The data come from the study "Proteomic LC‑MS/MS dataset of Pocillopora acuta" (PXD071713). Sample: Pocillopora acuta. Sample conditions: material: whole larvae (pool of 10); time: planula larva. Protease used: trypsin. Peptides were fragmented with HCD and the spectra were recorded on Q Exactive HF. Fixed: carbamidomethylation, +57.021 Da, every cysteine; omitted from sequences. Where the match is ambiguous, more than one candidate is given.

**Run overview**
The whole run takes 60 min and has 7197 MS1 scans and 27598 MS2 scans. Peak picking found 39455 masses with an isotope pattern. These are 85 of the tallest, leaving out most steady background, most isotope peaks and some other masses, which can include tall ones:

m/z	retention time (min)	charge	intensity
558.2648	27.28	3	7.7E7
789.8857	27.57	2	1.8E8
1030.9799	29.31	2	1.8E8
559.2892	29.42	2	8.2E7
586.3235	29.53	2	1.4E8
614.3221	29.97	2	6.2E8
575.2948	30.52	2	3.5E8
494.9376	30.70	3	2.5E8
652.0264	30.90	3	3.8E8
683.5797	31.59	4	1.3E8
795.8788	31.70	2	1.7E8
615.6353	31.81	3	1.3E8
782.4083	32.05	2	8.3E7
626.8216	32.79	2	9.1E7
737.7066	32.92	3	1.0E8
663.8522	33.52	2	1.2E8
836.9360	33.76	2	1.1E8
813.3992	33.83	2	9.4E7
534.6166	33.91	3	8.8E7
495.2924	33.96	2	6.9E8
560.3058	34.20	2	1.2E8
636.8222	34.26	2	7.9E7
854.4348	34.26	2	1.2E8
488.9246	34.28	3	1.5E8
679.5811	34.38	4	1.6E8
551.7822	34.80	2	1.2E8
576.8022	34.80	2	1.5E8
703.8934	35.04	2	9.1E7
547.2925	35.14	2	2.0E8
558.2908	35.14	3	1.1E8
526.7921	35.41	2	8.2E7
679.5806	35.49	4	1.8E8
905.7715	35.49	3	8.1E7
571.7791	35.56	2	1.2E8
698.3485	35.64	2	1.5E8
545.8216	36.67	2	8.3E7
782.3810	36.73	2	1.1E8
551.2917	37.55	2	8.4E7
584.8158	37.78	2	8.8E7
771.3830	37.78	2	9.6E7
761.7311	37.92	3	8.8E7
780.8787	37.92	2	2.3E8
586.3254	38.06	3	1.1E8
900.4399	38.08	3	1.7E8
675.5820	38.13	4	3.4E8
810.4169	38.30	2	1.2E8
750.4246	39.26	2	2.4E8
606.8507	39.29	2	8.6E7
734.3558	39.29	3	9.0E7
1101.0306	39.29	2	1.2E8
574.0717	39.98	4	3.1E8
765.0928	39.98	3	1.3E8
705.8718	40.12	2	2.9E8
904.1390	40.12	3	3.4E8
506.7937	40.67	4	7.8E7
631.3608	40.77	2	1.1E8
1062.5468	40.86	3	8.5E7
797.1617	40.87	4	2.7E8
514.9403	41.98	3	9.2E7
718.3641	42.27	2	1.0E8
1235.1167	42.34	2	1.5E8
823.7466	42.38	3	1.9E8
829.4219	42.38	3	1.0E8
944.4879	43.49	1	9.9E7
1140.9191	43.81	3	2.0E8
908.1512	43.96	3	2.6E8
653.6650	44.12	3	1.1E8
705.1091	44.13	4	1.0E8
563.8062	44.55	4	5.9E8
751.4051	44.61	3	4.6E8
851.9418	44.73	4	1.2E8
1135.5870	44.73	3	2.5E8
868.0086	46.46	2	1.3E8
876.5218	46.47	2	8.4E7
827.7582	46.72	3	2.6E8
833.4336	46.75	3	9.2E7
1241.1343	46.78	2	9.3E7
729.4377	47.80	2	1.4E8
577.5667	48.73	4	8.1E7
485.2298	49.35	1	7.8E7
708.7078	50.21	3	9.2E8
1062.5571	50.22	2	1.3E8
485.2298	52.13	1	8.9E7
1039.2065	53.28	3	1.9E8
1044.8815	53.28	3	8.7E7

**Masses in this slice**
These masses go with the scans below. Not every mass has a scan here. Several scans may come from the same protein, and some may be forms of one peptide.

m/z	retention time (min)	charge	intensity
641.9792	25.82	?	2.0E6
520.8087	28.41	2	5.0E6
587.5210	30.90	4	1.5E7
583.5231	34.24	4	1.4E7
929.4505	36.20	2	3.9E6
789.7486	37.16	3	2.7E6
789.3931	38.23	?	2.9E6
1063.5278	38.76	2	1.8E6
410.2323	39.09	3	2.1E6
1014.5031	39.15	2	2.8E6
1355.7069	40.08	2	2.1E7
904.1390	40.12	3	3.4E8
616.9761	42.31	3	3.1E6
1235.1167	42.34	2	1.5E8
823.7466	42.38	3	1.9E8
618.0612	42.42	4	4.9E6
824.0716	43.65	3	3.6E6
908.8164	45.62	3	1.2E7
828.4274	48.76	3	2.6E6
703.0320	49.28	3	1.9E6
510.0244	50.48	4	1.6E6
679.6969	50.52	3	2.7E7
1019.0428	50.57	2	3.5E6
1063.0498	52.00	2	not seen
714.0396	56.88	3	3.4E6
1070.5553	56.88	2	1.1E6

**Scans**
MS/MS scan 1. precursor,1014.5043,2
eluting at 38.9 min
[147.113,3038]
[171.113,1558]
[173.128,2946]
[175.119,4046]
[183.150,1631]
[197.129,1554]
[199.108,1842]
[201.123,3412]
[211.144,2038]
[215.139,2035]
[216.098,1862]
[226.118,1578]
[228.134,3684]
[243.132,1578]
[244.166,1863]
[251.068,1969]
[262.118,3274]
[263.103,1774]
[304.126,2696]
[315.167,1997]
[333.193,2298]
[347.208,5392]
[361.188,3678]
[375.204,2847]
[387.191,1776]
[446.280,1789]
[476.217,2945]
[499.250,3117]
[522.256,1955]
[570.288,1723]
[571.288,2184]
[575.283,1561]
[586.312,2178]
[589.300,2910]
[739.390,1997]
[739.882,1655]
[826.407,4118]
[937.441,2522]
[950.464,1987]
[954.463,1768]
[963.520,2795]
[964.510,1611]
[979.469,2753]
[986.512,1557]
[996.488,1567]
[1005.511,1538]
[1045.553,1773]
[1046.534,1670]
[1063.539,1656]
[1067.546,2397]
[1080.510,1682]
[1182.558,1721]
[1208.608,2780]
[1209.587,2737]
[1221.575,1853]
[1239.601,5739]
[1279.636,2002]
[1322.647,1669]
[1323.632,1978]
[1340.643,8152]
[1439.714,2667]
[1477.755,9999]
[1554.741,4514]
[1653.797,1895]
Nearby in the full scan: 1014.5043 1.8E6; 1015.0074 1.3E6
Top candidate: IGGFVDVTGDLQGAQAHTEL
ID confidence: 0.99
From: Choloylglycine hydrolase/NAAA C-terminal domain-containing protein (PMEA_00025238, A0AAU9XLW7, Pocillopora meandrina)
Peak identities: 499.250: y4; 570.288: y5; 826.407: y8; 954.463: y9; 1067.546: y10; 1239.601: y12; 1340.643: y13; 1439.714: y14; 1554.741: y15; 1653.797: y16; 171.113: b2; 228.134: b3; 375.204: b4; 589.300: b6; 243.132: y2-H2O; 937.441: y9-NH3; 1221.575: y12-H2O; 1322.647: y13-H2O; 1323.632: y13-NH3; 571.288: b6-H2O; 347.208: a4; 1005.511: precursor-H2O++; 262.118: internal GGF; 361.188: internal GGFV; 387.191: internal TGDL

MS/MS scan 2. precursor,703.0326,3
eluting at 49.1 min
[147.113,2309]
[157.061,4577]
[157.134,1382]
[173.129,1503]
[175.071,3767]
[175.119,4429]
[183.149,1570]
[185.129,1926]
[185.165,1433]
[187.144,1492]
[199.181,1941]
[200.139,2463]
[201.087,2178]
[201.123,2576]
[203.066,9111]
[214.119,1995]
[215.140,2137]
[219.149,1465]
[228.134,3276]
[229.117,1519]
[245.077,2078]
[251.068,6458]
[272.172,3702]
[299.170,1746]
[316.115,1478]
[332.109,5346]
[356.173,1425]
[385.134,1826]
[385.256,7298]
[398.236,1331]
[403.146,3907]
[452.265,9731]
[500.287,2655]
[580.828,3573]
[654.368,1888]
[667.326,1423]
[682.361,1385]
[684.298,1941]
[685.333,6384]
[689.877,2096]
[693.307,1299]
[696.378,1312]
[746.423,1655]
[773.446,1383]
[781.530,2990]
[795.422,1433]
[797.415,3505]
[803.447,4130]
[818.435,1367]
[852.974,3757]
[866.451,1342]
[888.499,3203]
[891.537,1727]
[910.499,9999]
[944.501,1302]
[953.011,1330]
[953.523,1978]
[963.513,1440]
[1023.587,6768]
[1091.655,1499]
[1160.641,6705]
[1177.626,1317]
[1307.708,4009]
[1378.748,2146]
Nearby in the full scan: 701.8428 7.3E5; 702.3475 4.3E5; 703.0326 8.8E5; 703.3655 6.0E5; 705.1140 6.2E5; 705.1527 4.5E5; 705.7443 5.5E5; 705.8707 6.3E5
Top candidate: SDEAVNLAFHILN(-17.03)TVDIPR
ID confidence: 0.70
Alternative assignments: another sequence or form, 0.30
From: Choloylglycine hydrolase/NAAA C-terminal domain-containing protein (PMEA_00025238, A0AAU9XLW7, Pocillopora meandrina), if the peptide is right
Peak identities: 175.119: y1; 272.172: y2; 385.256: y3; 500.287: y4; 797.415: y7; 910.499: y8; 1023.587: y9; 1160.641: y10; 580.828: y10++; 1307.708: y11; 1378.748: y12; 689.877: y12++; 746.423: y13++; 803.447: y14++; 852.974: y15++; 888.499: y16++; 953.011: y17++; 203.066: b2; 332.109: b3; 403.146: b4; 944.501: y17-NH3++; 385.134: b4-H2O; 175.071: a2; 157.134: internal LA-CO; 173.129: internal TV-CO; 185.129: internal LA; 200.139: internal NL-CO; 201.087: internal EA; 201.123: internal TV; 214.119: internal VN; 228.134: internal NL; 229.117: internal DI; 245.077: internal DE; 299.170: internal NLA; 316.115: internal DEA; 356.173: internal AFH

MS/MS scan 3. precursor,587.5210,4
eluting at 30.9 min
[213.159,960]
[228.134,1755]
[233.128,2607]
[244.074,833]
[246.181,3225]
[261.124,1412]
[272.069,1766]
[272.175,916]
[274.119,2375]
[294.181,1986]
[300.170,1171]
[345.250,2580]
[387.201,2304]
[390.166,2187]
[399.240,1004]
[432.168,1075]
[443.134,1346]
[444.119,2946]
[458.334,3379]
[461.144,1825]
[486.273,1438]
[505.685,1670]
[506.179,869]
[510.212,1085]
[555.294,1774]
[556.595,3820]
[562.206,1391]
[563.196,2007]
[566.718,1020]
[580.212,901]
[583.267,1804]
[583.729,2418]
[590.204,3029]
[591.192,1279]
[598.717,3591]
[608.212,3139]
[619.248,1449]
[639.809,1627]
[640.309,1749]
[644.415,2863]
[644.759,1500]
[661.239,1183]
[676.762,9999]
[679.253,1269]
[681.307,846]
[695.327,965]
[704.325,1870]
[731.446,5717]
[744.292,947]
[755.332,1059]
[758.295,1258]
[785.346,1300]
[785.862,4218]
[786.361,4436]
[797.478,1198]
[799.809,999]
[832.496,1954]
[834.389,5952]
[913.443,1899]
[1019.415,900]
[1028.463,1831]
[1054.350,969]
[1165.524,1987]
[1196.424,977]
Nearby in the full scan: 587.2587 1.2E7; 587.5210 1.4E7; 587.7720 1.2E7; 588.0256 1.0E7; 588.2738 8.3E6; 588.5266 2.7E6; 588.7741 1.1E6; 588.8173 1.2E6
Top candidate: GVAASHDHEDM(+15.99)ADYTSWIVVK
ID confidence: 0.99
From: Choloylglycine hydrolase/NAAA C-terminal domain-containing protein (PMEA_00025238, A0AAU9XLW7, Pocillopora meandrina)
Peak identities: 246.181: y2; 345.250: y3; 458.334: y4; 644.415: y5; 731.446: y6; 832.496: y7; 228.134: b3; 1019.415: b10; 510.212: b10++; 583.729: b11++; 619.248: b12++; 676.762: b13++; 758.295: b14++; 799.809: b15-H2O++; 583.267: precursor-NH3++++; 387.201: internal SWI; 399.240: internal WIV; 486.273: internal SWIV

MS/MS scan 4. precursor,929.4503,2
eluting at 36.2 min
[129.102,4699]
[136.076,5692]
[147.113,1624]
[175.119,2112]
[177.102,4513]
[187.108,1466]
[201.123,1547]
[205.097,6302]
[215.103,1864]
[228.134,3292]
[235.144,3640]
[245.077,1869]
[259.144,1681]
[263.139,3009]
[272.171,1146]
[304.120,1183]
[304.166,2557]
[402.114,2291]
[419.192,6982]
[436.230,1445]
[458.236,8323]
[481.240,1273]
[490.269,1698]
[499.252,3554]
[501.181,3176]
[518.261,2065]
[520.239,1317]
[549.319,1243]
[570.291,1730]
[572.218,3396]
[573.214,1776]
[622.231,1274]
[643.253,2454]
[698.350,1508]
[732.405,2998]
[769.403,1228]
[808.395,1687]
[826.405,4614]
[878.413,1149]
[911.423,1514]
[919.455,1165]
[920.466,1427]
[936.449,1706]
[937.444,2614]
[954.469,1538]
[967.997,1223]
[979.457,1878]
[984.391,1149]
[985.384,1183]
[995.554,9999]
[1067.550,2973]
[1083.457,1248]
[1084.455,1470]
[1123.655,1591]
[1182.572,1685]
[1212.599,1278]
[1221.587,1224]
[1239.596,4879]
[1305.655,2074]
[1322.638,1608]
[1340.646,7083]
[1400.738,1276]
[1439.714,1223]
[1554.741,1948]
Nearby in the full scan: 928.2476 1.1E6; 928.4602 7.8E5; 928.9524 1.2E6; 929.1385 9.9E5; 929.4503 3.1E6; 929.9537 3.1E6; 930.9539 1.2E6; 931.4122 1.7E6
Relative to scan 1, the neutral mass is about 170.11 Da lighter. Recurring here: scan 1's y5, y8, y9, y10, y12, y13, y14 and y15. Shifted by that mass: scan 1's b4 to 205.097 (b2 here), b6 to 419.192 (b4 here).
Top candidate: GFVDVTGDLQGAQAHTEL
ID confidence: 0.99
From: Choloylglycine hydrolase/NAAA C-terminal domain-containing protein (PMEA_00025238, A0AAU9XLW7, Pocillopora meandrina)
Peak identities: 499.252: y4; 570.291: y5; 698.350: y6; 826.405: y8; 954.469: y9; 1067.550: y10; 1182.572: y11; 1239.596: y12; 1340.646: y13; 1439.714: y14; 1554.741: y15; 205.097: b2; 304.166: b3; 419.192: b4; 518.261: b5; 481.240: y4-H2O; 808.395: y8-H2O; 936.449: y9-H2O; 937.444: y9-NH3; 1221.587: y12-H2O; 1322.638: y13-H2O; 177.102: a2; 490.269: a5; 187.108: internal VD-CO; 201.123: internal VT; 215.103: internal VD

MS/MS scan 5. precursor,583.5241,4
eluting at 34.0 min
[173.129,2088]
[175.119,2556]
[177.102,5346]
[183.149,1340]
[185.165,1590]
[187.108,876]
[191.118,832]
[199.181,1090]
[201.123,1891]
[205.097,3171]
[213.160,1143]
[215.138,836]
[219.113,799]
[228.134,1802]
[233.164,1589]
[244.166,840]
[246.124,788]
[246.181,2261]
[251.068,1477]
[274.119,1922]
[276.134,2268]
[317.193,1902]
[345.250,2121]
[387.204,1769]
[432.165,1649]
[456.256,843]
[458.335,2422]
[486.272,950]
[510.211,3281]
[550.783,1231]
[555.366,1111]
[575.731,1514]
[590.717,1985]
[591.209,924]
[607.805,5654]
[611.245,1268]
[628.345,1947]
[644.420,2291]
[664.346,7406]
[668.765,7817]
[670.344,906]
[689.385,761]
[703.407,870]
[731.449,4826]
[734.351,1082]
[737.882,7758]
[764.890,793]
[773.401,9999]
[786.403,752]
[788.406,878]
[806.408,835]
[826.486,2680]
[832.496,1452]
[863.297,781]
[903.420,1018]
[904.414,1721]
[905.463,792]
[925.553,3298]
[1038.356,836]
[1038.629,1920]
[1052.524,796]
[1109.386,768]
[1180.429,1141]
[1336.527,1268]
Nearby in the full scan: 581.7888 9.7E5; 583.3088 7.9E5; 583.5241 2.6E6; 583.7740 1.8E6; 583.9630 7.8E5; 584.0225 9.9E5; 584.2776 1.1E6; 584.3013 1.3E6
Against scan 3, the neutral mass is about 15.99 Da lighter. Recurring here: that scan's b3, b10++, y2, y3, y4, y5, y6 and y7. Shifted by that mass, divided by the ion's charge: scan 3's b11++ to 575.731, b12++ to 611.245, b13++ to 668.765.
Top candidate: GVAASHDHEDMADYTSWIVVK
ID confidence: 0.99
From: Choloylglycine hydrolase/NAAA C-terminal domain-containing protein (PMEA_00025238, A0AAU9XLW7, Pocillopora meandrina)
Peak identities: 246.181: y2; 345.250: y3; 173.129: y3++; 458.335: y4; 644.420: y5; 731.449: y6; 832.496: y7; 228.134: b3; 510.211: b10++; 575.731: b11++; 611.245: b12++; 1336.527: b13; 668.765: b13++; 387.204: internal SWI; 486.272: internal SWIV

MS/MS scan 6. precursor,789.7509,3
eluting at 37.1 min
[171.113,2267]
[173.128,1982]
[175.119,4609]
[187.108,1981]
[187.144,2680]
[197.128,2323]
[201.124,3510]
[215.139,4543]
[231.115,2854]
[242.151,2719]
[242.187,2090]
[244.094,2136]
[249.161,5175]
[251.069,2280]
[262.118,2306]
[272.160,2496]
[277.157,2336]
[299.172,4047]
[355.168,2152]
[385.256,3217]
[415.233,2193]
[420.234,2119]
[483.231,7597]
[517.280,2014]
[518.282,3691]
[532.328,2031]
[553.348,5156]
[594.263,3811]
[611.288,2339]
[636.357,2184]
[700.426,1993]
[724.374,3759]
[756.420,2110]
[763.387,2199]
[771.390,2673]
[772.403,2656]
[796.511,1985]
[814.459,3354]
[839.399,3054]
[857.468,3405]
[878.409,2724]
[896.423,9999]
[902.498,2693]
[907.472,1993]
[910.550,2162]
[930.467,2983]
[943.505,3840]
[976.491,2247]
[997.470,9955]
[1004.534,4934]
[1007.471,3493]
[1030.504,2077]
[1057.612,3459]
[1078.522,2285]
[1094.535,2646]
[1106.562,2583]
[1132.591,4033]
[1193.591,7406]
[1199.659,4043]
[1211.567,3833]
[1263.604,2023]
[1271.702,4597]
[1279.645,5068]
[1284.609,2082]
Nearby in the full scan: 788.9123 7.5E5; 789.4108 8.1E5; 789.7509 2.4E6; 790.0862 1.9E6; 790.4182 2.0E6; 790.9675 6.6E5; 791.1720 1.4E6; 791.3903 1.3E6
Top candidate: IKVGSPTIGGFVDVTGDLQGAQAH
ID confidence: 0.99
From: Choloylglycine hydrolase/NAAA C-terminal domain-containing protein (PMEA_00025238, A0AAU9XLW7, Pocillopora meandrina)
Peak identities: 483.231: y5; 611.288: y6; 724.374: y7; 839.399: y8; 896.423: y9; 997.470: y10; 1211.567: y12; 242.187: b2; 1057.612: b11; 1271.702: b13; 636.357: b13++; 594.263: y6-NH3; 878.409: y9-H2O; 1078.522: y11-H2O; 262.118: internal GGF; 272.160: internal TIG; 299.172: internal LQG

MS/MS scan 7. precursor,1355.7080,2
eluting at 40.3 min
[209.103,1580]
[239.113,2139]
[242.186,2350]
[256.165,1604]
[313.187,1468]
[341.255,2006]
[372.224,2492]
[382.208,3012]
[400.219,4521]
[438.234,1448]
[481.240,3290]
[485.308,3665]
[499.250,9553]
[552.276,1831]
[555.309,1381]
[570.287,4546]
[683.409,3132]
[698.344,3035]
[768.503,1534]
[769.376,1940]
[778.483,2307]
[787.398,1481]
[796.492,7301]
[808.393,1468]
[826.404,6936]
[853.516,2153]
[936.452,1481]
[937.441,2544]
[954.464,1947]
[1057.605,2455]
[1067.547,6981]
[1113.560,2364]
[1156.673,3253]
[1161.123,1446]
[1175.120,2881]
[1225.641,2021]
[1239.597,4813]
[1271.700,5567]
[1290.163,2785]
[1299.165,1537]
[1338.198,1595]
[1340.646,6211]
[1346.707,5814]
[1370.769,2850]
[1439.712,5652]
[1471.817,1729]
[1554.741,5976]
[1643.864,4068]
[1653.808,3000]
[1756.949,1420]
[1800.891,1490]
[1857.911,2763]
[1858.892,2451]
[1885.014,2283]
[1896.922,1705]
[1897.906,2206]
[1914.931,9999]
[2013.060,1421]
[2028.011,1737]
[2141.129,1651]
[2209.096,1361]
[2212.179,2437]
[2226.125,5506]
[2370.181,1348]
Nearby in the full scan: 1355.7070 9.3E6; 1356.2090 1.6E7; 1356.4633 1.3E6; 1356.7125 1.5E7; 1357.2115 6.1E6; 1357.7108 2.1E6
Compared with scan 6, this peptide measures about 343.17 Da heavier. Shared peaks include that scan's b2, b11 and b13. Shifted by that mass: that scan's y5 to 826.404 (y8 here), y6 to 954.464 (y9 here), y7 to 1067.547 (y10 here), y9 to 1239.597 (y12 here), y10 to 1340.646 (y13 here).
Top candidate: IKVGSPTIGGFVDVTGDLQGAQAHTEL
ID confidence: 0.99
From: Choloylglycine hydrolase/NAAA C-terminal domain-containing protein (PMEA_00025238, A0AAU9XLW7, Pocillopora meandrina)
Peak identities: 499.250: y4; 570.287: y5; 698.344: y6; 769.376: y7; 826.404: y8; 954.464: y9; 1067.547: y10; 1239.597: y12; 1340.646: y13; 1439.712: y14; 1554.741: y15; 1653.808: y16; 1800.891: y17; 1857.911: y18; 1914.931: y19; 2028.011: y20; 2226.125: y22; 1113.560: y22++; 2370.181: y24; 1299.165: y26++; 242.186: b2; 341.255: b3; 485.308: b5; 683.409: b7; 796.492: b8; 853.516: b9; 1057.605: b11; 1156.673: b12; 1271.700: b13; 1370.769: b14; 1471.817: b15; 1643.864: b17; 1756.949: b18; 1885.014: b19; 2013.060: b21; 2141.129: b22; 2212.179: b23; 1175.120: b24++; 1225.641: b25++; 1290.163: b26++; 481.240: y4-H2O; 552.276: y5-H2O; 808.393: y8-H2O; 936.452: y9-H2O; 937.441: y9-NH3; 1896.922: y19-H2O; 1897.906: y19-NH3; 2209.096: y22-NH3; 778.483: b8-H2O; 768.503: a8; 1346.707: precursor-H2O++; 209.103: internal AH; 239.113: internal HT; 372.224: internal KVGS

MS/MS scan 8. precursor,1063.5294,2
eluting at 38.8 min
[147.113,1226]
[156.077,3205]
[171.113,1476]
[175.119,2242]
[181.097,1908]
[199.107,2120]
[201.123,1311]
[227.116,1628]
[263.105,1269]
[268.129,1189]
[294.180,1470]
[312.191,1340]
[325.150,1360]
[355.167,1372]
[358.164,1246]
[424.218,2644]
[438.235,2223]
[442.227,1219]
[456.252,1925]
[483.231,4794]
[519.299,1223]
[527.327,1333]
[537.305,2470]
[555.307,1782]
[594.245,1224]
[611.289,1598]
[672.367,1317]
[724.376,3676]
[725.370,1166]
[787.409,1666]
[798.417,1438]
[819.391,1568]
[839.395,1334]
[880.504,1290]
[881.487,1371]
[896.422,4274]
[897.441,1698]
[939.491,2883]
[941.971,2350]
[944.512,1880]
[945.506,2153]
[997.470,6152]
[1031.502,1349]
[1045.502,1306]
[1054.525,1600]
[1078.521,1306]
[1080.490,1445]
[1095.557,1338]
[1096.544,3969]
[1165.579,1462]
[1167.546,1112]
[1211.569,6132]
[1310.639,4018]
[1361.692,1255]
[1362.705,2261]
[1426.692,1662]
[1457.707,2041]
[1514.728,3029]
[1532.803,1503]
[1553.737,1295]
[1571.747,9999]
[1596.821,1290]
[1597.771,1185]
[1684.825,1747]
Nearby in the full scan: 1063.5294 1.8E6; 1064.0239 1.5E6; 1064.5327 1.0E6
Compared with scan 6, this peptide measures about 241.19 Da lighter. Shared peaks include scan 6's y5, y6, y7, y8, y9, y10 and y12.
Top candidate: VGSPTIGGFVDVTGDLQGAQAH
ID confidence: 0.99
From: Choloylglycine hydrolase/NAAA C-terminal domain-containing protein (PMEA_00025238, A0AAU9XLW7, Pocillopora meandrina)
Peak identities: 156.077: y1; 227.116: y2; 355.167: y3; 483.231: y5; 611.289: y6; 724.376: y7; 839.395: y8; 896.422: y9; 997.470: y10; 1096.544: y11; 1211.569: y12; 1310.639: y13; 1457.707: y14; 1514.728: y15; 1571.747: y16; 1684.825: y17; 941.971: y19++; 442.227: b5; 555.307: b6; 1078.521: y11-H2O; 1553.737: y16-H2O; 424.218: b5-H2O; 537.305: b6-H2O; 798.417: b9-H2O; 1054.525: precursor-H2O++; 171.113: internal IG; 181.097: internal PT-H2O; 199.107: internal PT; 201.123: internal VT; 294.180: internal PTI-H2O; 312.191: internal PTI

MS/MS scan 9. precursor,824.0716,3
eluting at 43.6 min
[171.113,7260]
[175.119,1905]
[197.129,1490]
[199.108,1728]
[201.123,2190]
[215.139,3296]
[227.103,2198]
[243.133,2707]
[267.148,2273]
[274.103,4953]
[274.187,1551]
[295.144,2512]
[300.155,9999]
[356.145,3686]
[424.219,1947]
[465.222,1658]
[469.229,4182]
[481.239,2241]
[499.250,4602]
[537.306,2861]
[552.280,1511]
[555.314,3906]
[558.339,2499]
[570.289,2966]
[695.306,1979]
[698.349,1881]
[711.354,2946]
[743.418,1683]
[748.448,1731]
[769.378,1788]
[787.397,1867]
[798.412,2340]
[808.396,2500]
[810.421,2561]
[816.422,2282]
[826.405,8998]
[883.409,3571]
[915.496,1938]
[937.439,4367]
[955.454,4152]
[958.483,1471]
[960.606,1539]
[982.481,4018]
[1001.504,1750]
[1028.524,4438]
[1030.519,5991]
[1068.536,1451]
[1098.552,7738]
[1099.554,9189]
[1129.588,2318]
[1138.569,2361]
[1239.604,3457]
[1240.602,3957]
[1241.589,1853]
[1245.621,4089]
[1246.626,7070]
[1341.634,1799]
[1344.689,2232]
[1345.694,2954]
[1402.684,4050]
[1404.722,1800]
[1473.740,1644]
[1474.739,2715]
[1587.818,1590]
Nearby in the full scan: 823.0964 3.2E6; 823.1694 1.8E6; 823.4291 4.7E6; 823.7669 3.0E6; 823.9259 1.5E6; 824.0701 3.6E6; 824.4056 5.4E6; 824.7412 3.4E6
Against scan 7, the neutral mass is about 240.21 Da lighter. Recurring here: that scan's y4, y5, y6, y7 and y8.
Top candidate: VGSPTIGGFVDVTGDLQ(+0.98)GAQAHTEL
ID confidence: 0.99
From: Choloylglycine hydrolase/NAAA C-terminal domain-containing protein (PMEA_00025238, A0AAU9XLW7, Pocillopora meandrina)
Peak identities: 499.250: y4; 570.289: y5; 698.349: y6; 769.378: y7; 826.405: y8; 955.454: y9; 1068.536: y10; 1341.634: y13; 555.314: b6; 816.422: b9; 915.496: b10; 1030.519: b11; 1129.588: b12; 1402.684: b15; 243.133: y2-H2O; 481.239: y4-H2O; 552.280: y5-H2O; 808.396: y8-H2O; 937.439: y9-H2O; 469.229: y9-H2O++; 424.219: b5-H2O; 537.306: b6-H2O; 798.412: b9-H2O; 274.103: internal TGD; 300.155: internal LQ(+0.98)G

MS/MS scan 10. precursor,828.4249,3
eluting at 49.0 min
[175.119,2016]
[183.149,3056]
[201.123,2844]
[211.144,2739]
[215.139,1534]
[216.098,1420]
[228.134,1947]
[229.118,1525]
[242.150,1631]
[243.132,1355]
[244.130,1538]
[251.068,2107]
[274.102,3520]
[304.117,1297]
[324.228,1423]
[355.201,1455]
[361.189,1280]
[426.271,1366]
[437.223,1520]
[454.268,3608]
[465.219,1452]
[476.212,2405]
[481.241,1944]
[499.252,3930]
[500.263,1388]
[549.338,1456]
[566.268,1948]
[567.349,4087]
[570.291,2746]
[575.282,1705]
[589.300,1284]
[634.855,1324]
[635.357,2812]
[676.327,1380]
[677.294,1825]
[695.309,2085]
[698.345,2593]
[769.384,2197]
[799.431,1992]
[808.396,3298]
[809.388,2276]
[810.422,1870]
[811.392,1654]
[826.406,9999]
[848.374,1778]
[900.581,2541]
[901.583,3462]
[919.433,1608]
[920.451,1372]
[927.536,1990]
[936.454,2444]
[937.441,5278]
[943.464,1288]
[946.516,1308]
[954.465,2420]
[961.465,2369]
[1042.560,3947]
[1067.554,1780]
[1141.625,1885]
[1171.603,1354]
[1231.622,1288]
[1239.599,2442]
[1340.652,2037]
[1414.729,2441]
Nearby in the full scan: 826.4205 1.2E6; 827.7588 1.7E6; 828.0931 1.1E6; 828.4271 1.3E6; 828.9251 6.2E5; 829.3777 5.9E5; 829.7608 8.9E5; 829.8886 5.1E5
Top candidate: unassigned

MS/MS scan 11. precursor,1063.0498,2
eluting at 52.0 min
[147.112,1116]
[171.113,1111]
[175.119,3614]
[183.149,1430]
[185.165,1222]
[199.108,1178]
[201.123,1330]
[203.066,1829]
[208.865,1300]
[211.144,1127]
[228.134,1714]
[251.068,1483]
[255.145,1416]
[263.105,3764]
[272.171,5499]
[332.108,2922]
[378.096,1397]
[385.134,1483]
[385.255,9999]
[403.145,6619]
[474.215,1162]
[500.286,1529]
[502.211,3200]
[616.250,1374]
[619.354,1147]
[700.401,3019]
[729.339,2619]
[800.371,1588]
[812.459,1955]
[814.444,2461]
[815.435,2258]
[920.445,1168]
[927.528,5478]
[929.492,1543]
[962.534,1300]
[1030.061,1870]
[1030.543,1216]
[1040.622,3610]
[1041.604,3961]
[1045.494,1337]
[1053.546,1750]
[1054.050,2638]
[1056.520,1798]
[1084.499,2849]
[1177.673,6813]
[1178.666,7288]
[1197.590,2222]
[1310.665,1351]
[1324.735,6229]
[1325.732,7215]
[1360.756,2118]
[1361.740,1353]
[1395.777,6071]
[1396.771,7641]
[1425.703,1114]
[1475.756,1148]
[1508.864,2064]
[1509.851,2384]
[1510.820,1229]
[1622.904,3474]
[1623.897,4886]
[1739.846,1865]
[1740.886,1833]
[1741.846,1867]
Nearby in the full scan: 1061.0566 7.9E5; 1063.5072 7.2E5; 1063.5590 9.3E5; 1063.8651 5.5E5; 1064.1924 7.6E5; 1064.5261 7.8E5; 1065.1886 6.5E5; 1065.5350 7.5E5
Top candidate: SDEAVNLAFHILNTVDIPR selected as M+1
ID confidence: 0.90
From: Choloylglycine hydrolase/NAAA C-terminal domain-containing protein (PMEA_00025238, A0AAU9XLW7, Pocillopora meandrina)
Peak identities: 175.119: y1; 272.171: y2; 385.255: y3; 500.286: y4; 700.401: y6; 814.444: y7; 927.528: y8; 1040.622: y9; 1177.673: y10; 1324.735: y11; 1395.777: y12; 1508.864: y13; 1622.904: y14; 203.066: b2; 332.108: b3; 403.145: b4; 502.211: b5; 616.250: b6; 729.339: b7; 800.371: b8; 1084.499: b10; 1197.590: b11; 1310.665: b12; 1739.846: b16; 255.145: y2-NH3; 385.134: b4-H2O; 474.215: a5; 1053.546: precursor-H2O++; 1054.050: precursor-NH3++; 171.113: internal AV; 183.149: internal IP-CO; 201.123: internal TV; 211.144: internal IP; 228.134: internal NL; 1178.666: y10 M+1; 1325.732: y11 M+1; 1396.771: y12 M+1; 1623.897: y14 M+1

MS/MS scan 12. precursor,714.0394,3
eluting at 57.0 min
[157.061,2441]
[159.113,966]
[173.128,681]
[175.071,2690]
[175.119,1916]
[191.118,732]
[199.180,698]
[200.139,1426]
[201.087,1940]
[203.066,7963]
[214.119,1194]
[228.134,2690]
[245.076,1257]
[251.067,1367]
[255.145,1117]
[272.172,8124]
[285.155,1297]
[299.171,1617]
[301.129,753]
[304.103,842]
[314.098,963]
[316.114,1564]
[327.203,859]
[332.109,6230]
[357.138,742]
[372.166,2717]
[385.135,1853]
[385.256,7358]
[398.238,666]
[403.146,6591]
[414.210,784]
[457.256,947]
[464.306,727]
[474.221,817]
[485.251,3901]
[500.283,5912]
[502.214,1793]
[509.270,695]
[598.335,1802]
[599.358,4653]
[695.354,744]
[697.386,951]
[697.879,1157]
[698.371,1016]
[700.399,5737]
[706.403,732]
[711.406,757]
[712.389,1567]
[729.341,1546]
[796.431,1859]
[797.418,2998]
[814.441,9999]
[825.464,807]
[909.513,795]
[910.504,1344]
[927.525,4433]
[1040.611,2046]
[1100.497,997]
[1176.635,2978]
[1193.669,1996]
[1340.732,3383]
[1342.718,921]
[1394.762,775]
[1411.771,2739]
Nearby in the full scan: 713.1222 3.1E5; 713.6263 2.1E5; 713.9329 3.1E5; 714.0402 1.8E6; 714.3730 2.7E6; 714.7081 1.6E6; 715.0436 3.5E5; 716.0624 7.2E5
Top candidate: SDEAVNLAFH(+15.99)ILNTVDIPR
ID confidence: 0.90
From: Choloylglycine hydrolase/NAAA C-terminal domain-containing protein (PMEA_00025238, A0AAU9XLW7, Pocillopora meandrina)
Peak identities: 175.119: y1; 272.172: y2; 385.256: y3; 500.283: y4; 700.399: y6; 814.441: y7; 927.525: y8; 1040.611: y9; 1193.669: y10; 1340.732: y11; 1411.771: y12; 203.066: b2; 332.109: b3; 403.146: b4; 502.214: b5; 729.341: b7; 1100.497: b10; 255.145: y2-NH3; 796.431: y7-H2O; 797.418: y7-NH3; 909.513: y8-H2O; 910.504: y8-NH3; 1176.635: y10-NH3; 697.386: y12-H2O++; 697.879: y12-NH3++; 314.098: b3-H2O; 385.135: b4-H2O; 175.071: a2; 474.221: a5; 200.139: internal NL-CO; 201.087: internal EA; 214.119: internal VN; 228.134: internal NL; 245.076: internal DE; 285.155: internal AVN; 299.171: internal NLA; 301.129: internal FH(+15.99); 316.114: internal DEA; 327.203: internal VNL; 372.166: internal AFH(+15.99); 398.238: internal AVNL; 485.251: internal LAFH(+15.99)

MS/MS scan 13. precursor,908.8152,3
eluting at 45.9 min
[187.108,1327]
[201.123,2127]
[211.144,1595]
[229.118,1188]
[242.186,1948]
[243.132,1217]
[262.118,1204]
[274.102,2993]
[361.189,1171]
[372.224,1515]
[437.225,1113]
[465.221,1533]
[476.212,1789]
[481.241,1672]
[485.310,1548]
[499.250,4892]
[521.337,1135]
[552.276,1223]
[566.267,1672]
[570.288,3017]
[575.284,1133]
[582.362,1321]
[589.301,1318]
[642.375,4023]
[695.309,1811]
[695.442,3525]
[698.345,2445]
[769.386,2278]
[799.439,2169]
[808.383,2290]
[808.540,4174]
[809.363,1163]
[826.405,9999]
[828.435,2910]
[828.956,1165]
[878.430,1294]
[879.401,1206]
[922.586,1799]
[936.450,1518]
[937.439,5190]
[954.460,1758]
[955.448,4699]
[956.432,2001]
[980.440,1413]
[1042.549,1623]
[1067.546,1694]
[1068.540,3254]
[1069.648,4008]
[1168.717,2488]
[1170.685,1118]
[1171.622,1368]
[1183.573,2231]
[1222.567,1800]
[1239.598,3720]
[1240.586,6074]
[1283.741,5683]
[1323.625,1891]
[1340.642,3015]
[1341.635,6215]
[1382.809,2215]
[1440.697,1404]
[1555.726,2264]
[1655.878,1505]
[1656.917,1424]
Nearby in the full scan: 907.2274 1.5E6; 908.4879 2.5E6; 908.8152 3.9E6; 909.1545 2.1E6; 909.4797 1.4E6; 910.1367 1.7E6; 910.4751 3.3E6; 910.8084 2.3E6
Top candidate: unidentified

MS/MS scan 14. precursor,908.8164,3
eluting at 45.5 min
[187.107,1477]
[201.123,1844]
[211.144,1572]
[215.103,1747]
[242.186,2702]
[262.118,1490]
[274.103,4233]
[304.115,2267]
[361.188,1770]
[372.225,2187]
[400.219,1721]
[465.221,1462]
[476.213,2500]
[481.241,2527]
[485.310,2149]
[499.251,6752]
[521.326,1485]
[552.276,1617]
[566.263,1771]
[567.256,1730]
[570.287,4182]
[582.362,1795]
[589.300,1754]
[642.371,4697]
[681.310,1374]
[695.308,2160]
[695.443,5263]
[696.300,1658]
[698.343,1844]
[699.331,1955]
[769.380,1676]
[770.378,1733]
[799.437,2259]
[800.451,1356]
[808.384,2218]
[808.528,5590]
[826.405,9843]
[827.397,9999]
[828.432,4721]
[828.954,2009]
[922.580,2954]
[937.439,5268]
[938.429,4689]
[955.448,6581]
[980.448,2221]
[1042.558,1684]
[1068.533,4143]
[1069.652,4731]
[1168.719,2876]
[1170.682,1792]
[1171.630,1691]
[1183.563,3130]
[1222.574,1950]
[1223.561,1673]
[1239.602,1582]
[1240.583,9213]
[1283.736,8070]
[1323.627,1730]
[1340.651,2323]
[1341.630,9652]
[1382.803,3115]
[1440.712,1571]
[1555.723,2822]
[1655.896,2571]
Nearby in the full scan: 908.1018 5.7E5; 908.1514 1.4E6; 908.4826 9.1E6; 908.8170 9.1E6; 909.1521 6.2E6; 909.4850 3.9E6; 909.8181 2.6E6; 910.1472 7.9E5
Top candidate: unknown

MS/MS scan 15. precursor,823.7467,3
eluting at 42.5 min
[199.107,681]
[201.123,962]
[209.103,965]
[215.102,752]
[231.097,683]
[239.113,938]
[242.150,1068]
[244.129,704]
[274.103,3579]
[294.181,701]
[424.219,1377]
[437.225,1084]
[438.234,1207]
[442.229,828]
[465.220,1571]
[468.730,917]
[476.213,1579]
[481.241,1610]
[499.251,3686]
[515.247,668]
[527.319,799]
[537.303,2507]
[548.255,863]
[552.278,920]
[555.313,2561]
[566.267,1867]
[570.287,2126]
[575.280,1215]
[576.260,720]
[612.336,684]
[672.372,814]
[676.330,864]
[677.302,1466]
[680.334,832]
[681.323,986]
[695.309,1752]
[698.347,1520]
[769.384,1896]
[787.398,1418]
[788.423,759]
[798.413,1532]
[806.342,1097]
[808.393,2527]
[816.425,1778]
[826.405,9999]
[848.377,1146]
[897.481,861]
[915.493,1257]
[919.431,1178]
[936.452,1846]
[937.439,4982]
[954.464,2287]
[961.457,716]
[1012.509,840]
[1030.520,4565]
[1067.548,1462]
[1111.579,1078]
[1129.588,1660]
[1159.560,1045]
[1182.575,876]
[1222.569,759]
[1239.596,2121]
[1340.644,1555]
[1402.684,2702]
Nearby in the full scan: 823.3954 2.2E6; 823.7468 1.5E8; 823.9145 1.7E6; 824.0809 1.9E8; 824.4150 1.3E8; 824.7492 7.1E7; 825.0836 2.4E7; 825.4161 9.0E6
Compared with scan 9, the neutral mass is about 0.97 Da lighter. Shared peaks include scan 9's b11, b12, b15, y4, y5, y6, y7 and y8. Moved by the same mass: scan 9's y9 to 954.464, y10 to 1067.548, y13 to 1340.644.
Top candidate: VGSPTIGGFVDVTGDLQGAQAHTEL
ID confidence: 0.99
From: Choloylglycine hydrolase/NAAA C-terminal domain-containing protein (PMEA_00025238, A0AAU9XLW7, Pocillopora meandrina)
Peak identities: 499.251: y4; 570.287: y5; 698.347: y6; 769.384: y7; 826.405: y8; 954.464: y9; 1067.548: y10; 1182.575: y11; 1239.596: y12; 1340.644: y13; 244.129: b3; 442.229: b5; 555.313: b6; 612.336: b7; 816.425: b9; 915.493: b10; 1030.520: b11; 1129.588: b12; 1402.684: b15; 481.241: y4-H2O; 552.278: y5-H2O; 680.334: y6-H2O; 681.323: y6-NH3; 808.393: y8-H2O; 936.452: y9-H2O; 937.439: y9-NH3; 468.730: y9-H2O++; 1222.569: y12-NH3; 424.219: b5-H2O; 537.303: b6-H2O; 798.413: b9-H2O; 897.481: b10-H2O; 1012.509: b11-H2O; 1111.579: b12-H2O; 527.319: a6; 199.107: internal PT; 201.123: internal VT; 209.103: internal AH; 215.102: internal VD; 231.097: internal TE; 239.113: internal HT; 242.150: internal LQ; 274.103: internal TGD

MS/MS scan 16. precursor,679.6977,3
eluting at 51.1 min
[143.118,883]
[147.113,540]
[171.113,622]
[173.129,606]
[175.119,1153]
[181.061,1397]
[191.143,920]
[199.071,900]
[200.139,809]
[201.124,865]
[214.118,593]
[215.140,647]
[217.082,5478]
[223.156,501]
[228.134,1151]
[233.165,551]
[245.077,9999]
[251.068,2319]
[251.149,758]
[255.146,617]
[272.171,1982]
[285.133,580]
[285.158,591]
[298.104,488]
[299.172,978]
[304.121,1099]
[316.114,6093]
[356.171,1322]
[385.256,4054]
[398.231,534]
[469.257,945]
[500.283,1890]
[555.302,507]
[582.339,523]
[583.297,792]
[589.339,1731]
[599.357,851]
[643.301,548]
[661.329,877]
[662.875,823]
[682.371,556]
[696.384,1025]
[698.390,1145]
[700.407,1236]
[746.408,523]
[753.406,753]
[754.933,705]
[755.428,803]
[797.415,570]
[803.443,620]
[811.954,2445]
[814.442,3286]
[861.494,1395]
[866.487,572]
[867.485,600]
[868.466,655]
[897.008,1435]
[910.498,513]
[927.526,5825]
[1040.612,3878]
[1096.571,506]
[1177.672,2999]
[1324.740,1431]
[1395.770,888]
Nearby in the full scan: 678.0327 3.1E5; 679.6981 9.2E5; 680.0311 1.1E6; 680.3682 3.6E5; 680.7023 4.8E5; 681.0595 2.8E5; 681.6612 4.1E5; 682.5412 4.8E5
Relative to scan 12, this peptide measures about 103.03 Da lighter. Recurring here: scan 12's y1, y2, y3, y4, y7, y8 and y9.
Top candidate: DEAVNLAFHILNTVDIPR
ID confidence: 0.99
From: Choloylglycine hydrolase/NAAA C-terminal domain-containing protein (PMEA_00025238, A0AAU9XLW7, Pocillopora meandrina)
Peak identities: 175.119: y1; 272.171: y2; 385.256: y3; 500.283: y4; 599.357: y5; 814.442: y7; 927.526: y8; 1040.612: y9; 1177.672: y10; 589.339: y10++; 1324.740: y11; 662.875: y11++; 1395.770: y12; 698.390: y12++; 754.933: y13++; 811.954: y14++; 861.494: y15++; 897.008: y16++; 245.077: b2; 316.114: b3; 255.146: y2-NH3; 797.415: y7-NH3; 910.498: y8-NH3; 803.443: y14-NH3++; 298.104: b3-H2O; 217.082: a2; 143.118: internal AV-CO; 171.113: internal AV; 173.129: internal TV-CO; 200.139: internal NL-CO; 201.124: internal TV; 214.118: internal VN; 223.156: internal HI-CO; 228.134: internal NL; 251.149: internal HI; 285.133: internal FH; 285.158: internal AVN; 299.172: internal NLA; 356.171: internal AFH; 469.257: internal LAFH; 755.428: y13++ M+1

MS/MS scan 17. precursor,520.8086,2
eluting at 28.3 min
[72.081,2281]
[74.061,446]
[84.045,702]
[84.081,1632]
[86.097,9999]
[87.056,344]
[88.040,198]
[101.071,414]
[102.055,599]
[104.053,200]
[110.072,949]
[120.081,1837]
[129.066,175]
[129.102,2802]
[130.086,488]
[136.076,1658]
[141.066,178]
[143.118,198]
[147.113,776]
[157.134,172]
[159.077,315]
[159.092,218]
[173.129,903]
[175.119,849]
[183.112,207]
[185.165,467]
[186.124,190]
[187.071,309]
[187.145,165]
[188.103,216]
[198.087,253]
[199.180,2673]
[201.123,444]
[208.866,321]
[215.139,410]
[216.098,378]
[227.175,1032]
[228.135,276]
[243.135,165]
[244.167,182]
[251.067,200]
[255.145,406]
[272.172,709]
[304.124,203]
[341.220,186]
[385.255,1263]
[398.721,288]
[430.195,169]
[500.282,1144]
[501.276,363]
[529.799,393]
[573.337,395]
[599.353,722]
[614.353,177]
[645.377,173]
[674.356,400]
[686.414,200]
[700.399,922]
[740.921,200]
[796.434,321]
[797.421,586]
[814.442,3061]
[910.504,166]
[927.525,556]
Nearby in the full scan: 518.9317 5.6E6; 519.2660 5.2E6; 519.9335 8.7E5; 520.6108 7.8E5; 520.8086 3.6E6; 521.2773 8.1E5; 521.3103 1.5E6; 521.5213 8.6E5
Relative to scan 16, the neutral mass is about 996.47 Da lighter. Recurring here: that scan's y1, y2, y3, y4, y5, y7 and y8.
Top candidate: ILNTVDIPR
ID confidence: 0.99
From: Choloylglycine hydrolase/NAAA C-terminal domain-containing protein (PMEA_00025238, A0AAU9XLW7, Pocillopora meandrina)
Peak identities: 175.119: y1; 272.172: y2; 385.255: y3; 500.282: y4; 599.353: y5; 700.399: y6; 814.442: y7; 927.525: y8; 227.175: b2; 341.220: b3; 255.145: y2-NH3; 796.434: y7-H2O; 797.421: y7-NH3; 398.721: y7-H2O++; 910.504: y8-NH3; 199.180: a2; 173.129: internal TV-CO; 183.112: internal TV-H2O; 188.103: internal NT-CO; 198.087: internal NT-H2O; 201.123: internal TV; 216.098: internal NT; 228.135: internal LN; 430.195: internal NTVD; 72.081: immonium V; 74.061: immonium T; 86.097: immonium L/I; 87.056: immonium N; 88.040: immonium D

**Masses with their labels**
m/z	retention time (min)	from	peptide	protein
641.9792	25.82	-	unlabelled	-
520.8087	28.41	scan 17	ILNTVDIPR	Choloylglycine hydrolase/NAAA C-terminal domain-containing protein (A0AAU9XLW7)
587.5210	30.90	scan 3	GVAASHDHEDM(+15.99)ADYTSWIVVK	Choloylglycine hydrolase/NAAA C-terminal domain-containing protein (A0AAU9XLW7)
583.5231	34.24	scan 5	GVAASHDHEDMADYTSWIVVK	Choloylglycine hydrolase/NAAA C-terminal domain-containing protein (A0AAU9XLW7)
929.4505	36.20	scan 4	GFVDVTGDLQGAQAHTEL	Choloylglycine hydrolase/NAAA C-terminal domain-containing protein (A0AAU9XLW7)
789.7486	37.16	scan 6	IKVGSPTIGGFVDVTGDLQGAQAH	Choloylglycine hydrolase/NAAA C-terminal domain-containing protein (A0AAU9XLW7)
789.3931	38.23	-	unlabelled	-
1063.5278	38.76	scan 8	VGSPTIGGFVDVTGDLQGAQAH	Choloylglycine hydrolase/NAAA C-terminal domain-containing protein (A0AAU9XLW7)
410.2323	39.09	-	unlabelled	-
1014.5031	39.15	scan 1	IGGFVDVTGDLQGAQAHTEL	Choloylglycine hydrolase/NAAA C-terminal domain-containing protein (A0AAU9XLW7)
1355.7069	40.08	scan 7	IKVGSPTIGGFVDVTGDLQGAQAHTEL	Choloylglycine hydrolase/NAAA C-terminal domain-containing protein (A0AAU9XLW7)
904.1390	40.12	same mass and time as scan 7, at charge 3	IKVGSPTIGGFVDVTGDLQGAQAHTEL	Choloylglycine hydrolase/NAAA C-terminal domain-containing protein (A0AAU9XLW7)
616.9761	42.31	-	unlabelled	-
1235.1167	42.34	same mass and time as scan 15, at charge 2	VGSPTIGGFVDVTGDLQGAQAHTEL	Choloylglycine hydrolase/NAAA C-terminal domain-containing protein (A0AAU9XLW7)
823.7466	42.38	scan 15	VGSPTIGGFVDVTGDLQGAQAHTEL	Choloylglycine hydrolase/NAAA C-terminal domain-containing protein (A0AAU9XLW7)
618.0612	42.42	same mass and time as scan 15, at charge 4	VGSPTIGGFVDVTGDLQGAQAHTEL	Choloylglycine hydrolase/NAAA C-terminal domain-containing protein (A0AAU9XLW7)
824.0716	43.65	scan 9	VGSPTIGGFVDVTGDLQ(+0.98)GAQAHTEL	Choloylglycine hydrolase/NAAA C-terminal domain-containing protein (A0AAU9XLW7)
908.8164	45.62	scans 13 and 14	unlabelled	-
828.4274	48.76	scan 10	unlabelled	-
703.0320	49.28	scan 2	SDEAVNLAFHILN(-17.03)TVDIPR (uncertain)	Choloylglycine hydrolase/NAAA C-terminal domain-containing protein (A0AAU9XLW7), if the peptide is right
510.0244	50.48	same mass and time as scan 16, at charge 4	DEAVNLAFHILNTVDIPR	Choloylglycine hydrolase/NAAA C-terminal domain-containing protein (A0AAU9XLW7)
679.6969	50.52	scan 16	DEAVNLAFHILNTVDIPR	Choloylglycine hydrolase/NAAA C-terminal domain-containing protein (A0AAU9XLW7)
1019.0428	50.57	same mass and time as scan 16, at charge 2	DEAVNLAFHILNTVDIPR	Choloylglycine hydrolase/NAAA C-terminal domain-containing protein (A0AAU9XLW7)
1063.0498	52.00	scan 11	SDEAVNLAFHILNTVDIPR selected as M+1	Choloylglycine hydrolase/NAAA C-terminal domain-containing protein (A0AAU9XLW7)
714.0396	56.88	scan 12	SDEAVNLAFH(+15.99)ILNTVDIPR	Choloylglycine hydrolase/NAAA C-terminal domain-containing protein (A0AAU9XLW7)
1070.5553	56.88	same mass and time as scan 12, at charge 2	SDEAVNLAFH(+15.99)ILNTVDIPR	Choloylglycine hydrolase/NAAA C-terminal domain-containing protein (A0AAU9XLW7)

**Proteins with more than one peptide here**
- Scans 1, 3, 4, 5, 6, 7, 8, 9, 11, 12, 15, 16 and 17: 10 peptides of Choloylglycine hydrolase/NAAA C-terminal domain-containing protein (PMEA_00025238, A0AAU9XLW7, Pocillopora meandrina). These scans cover residues 272-311 and 344-370 of its 370 residues. Scan 2 may belong here too.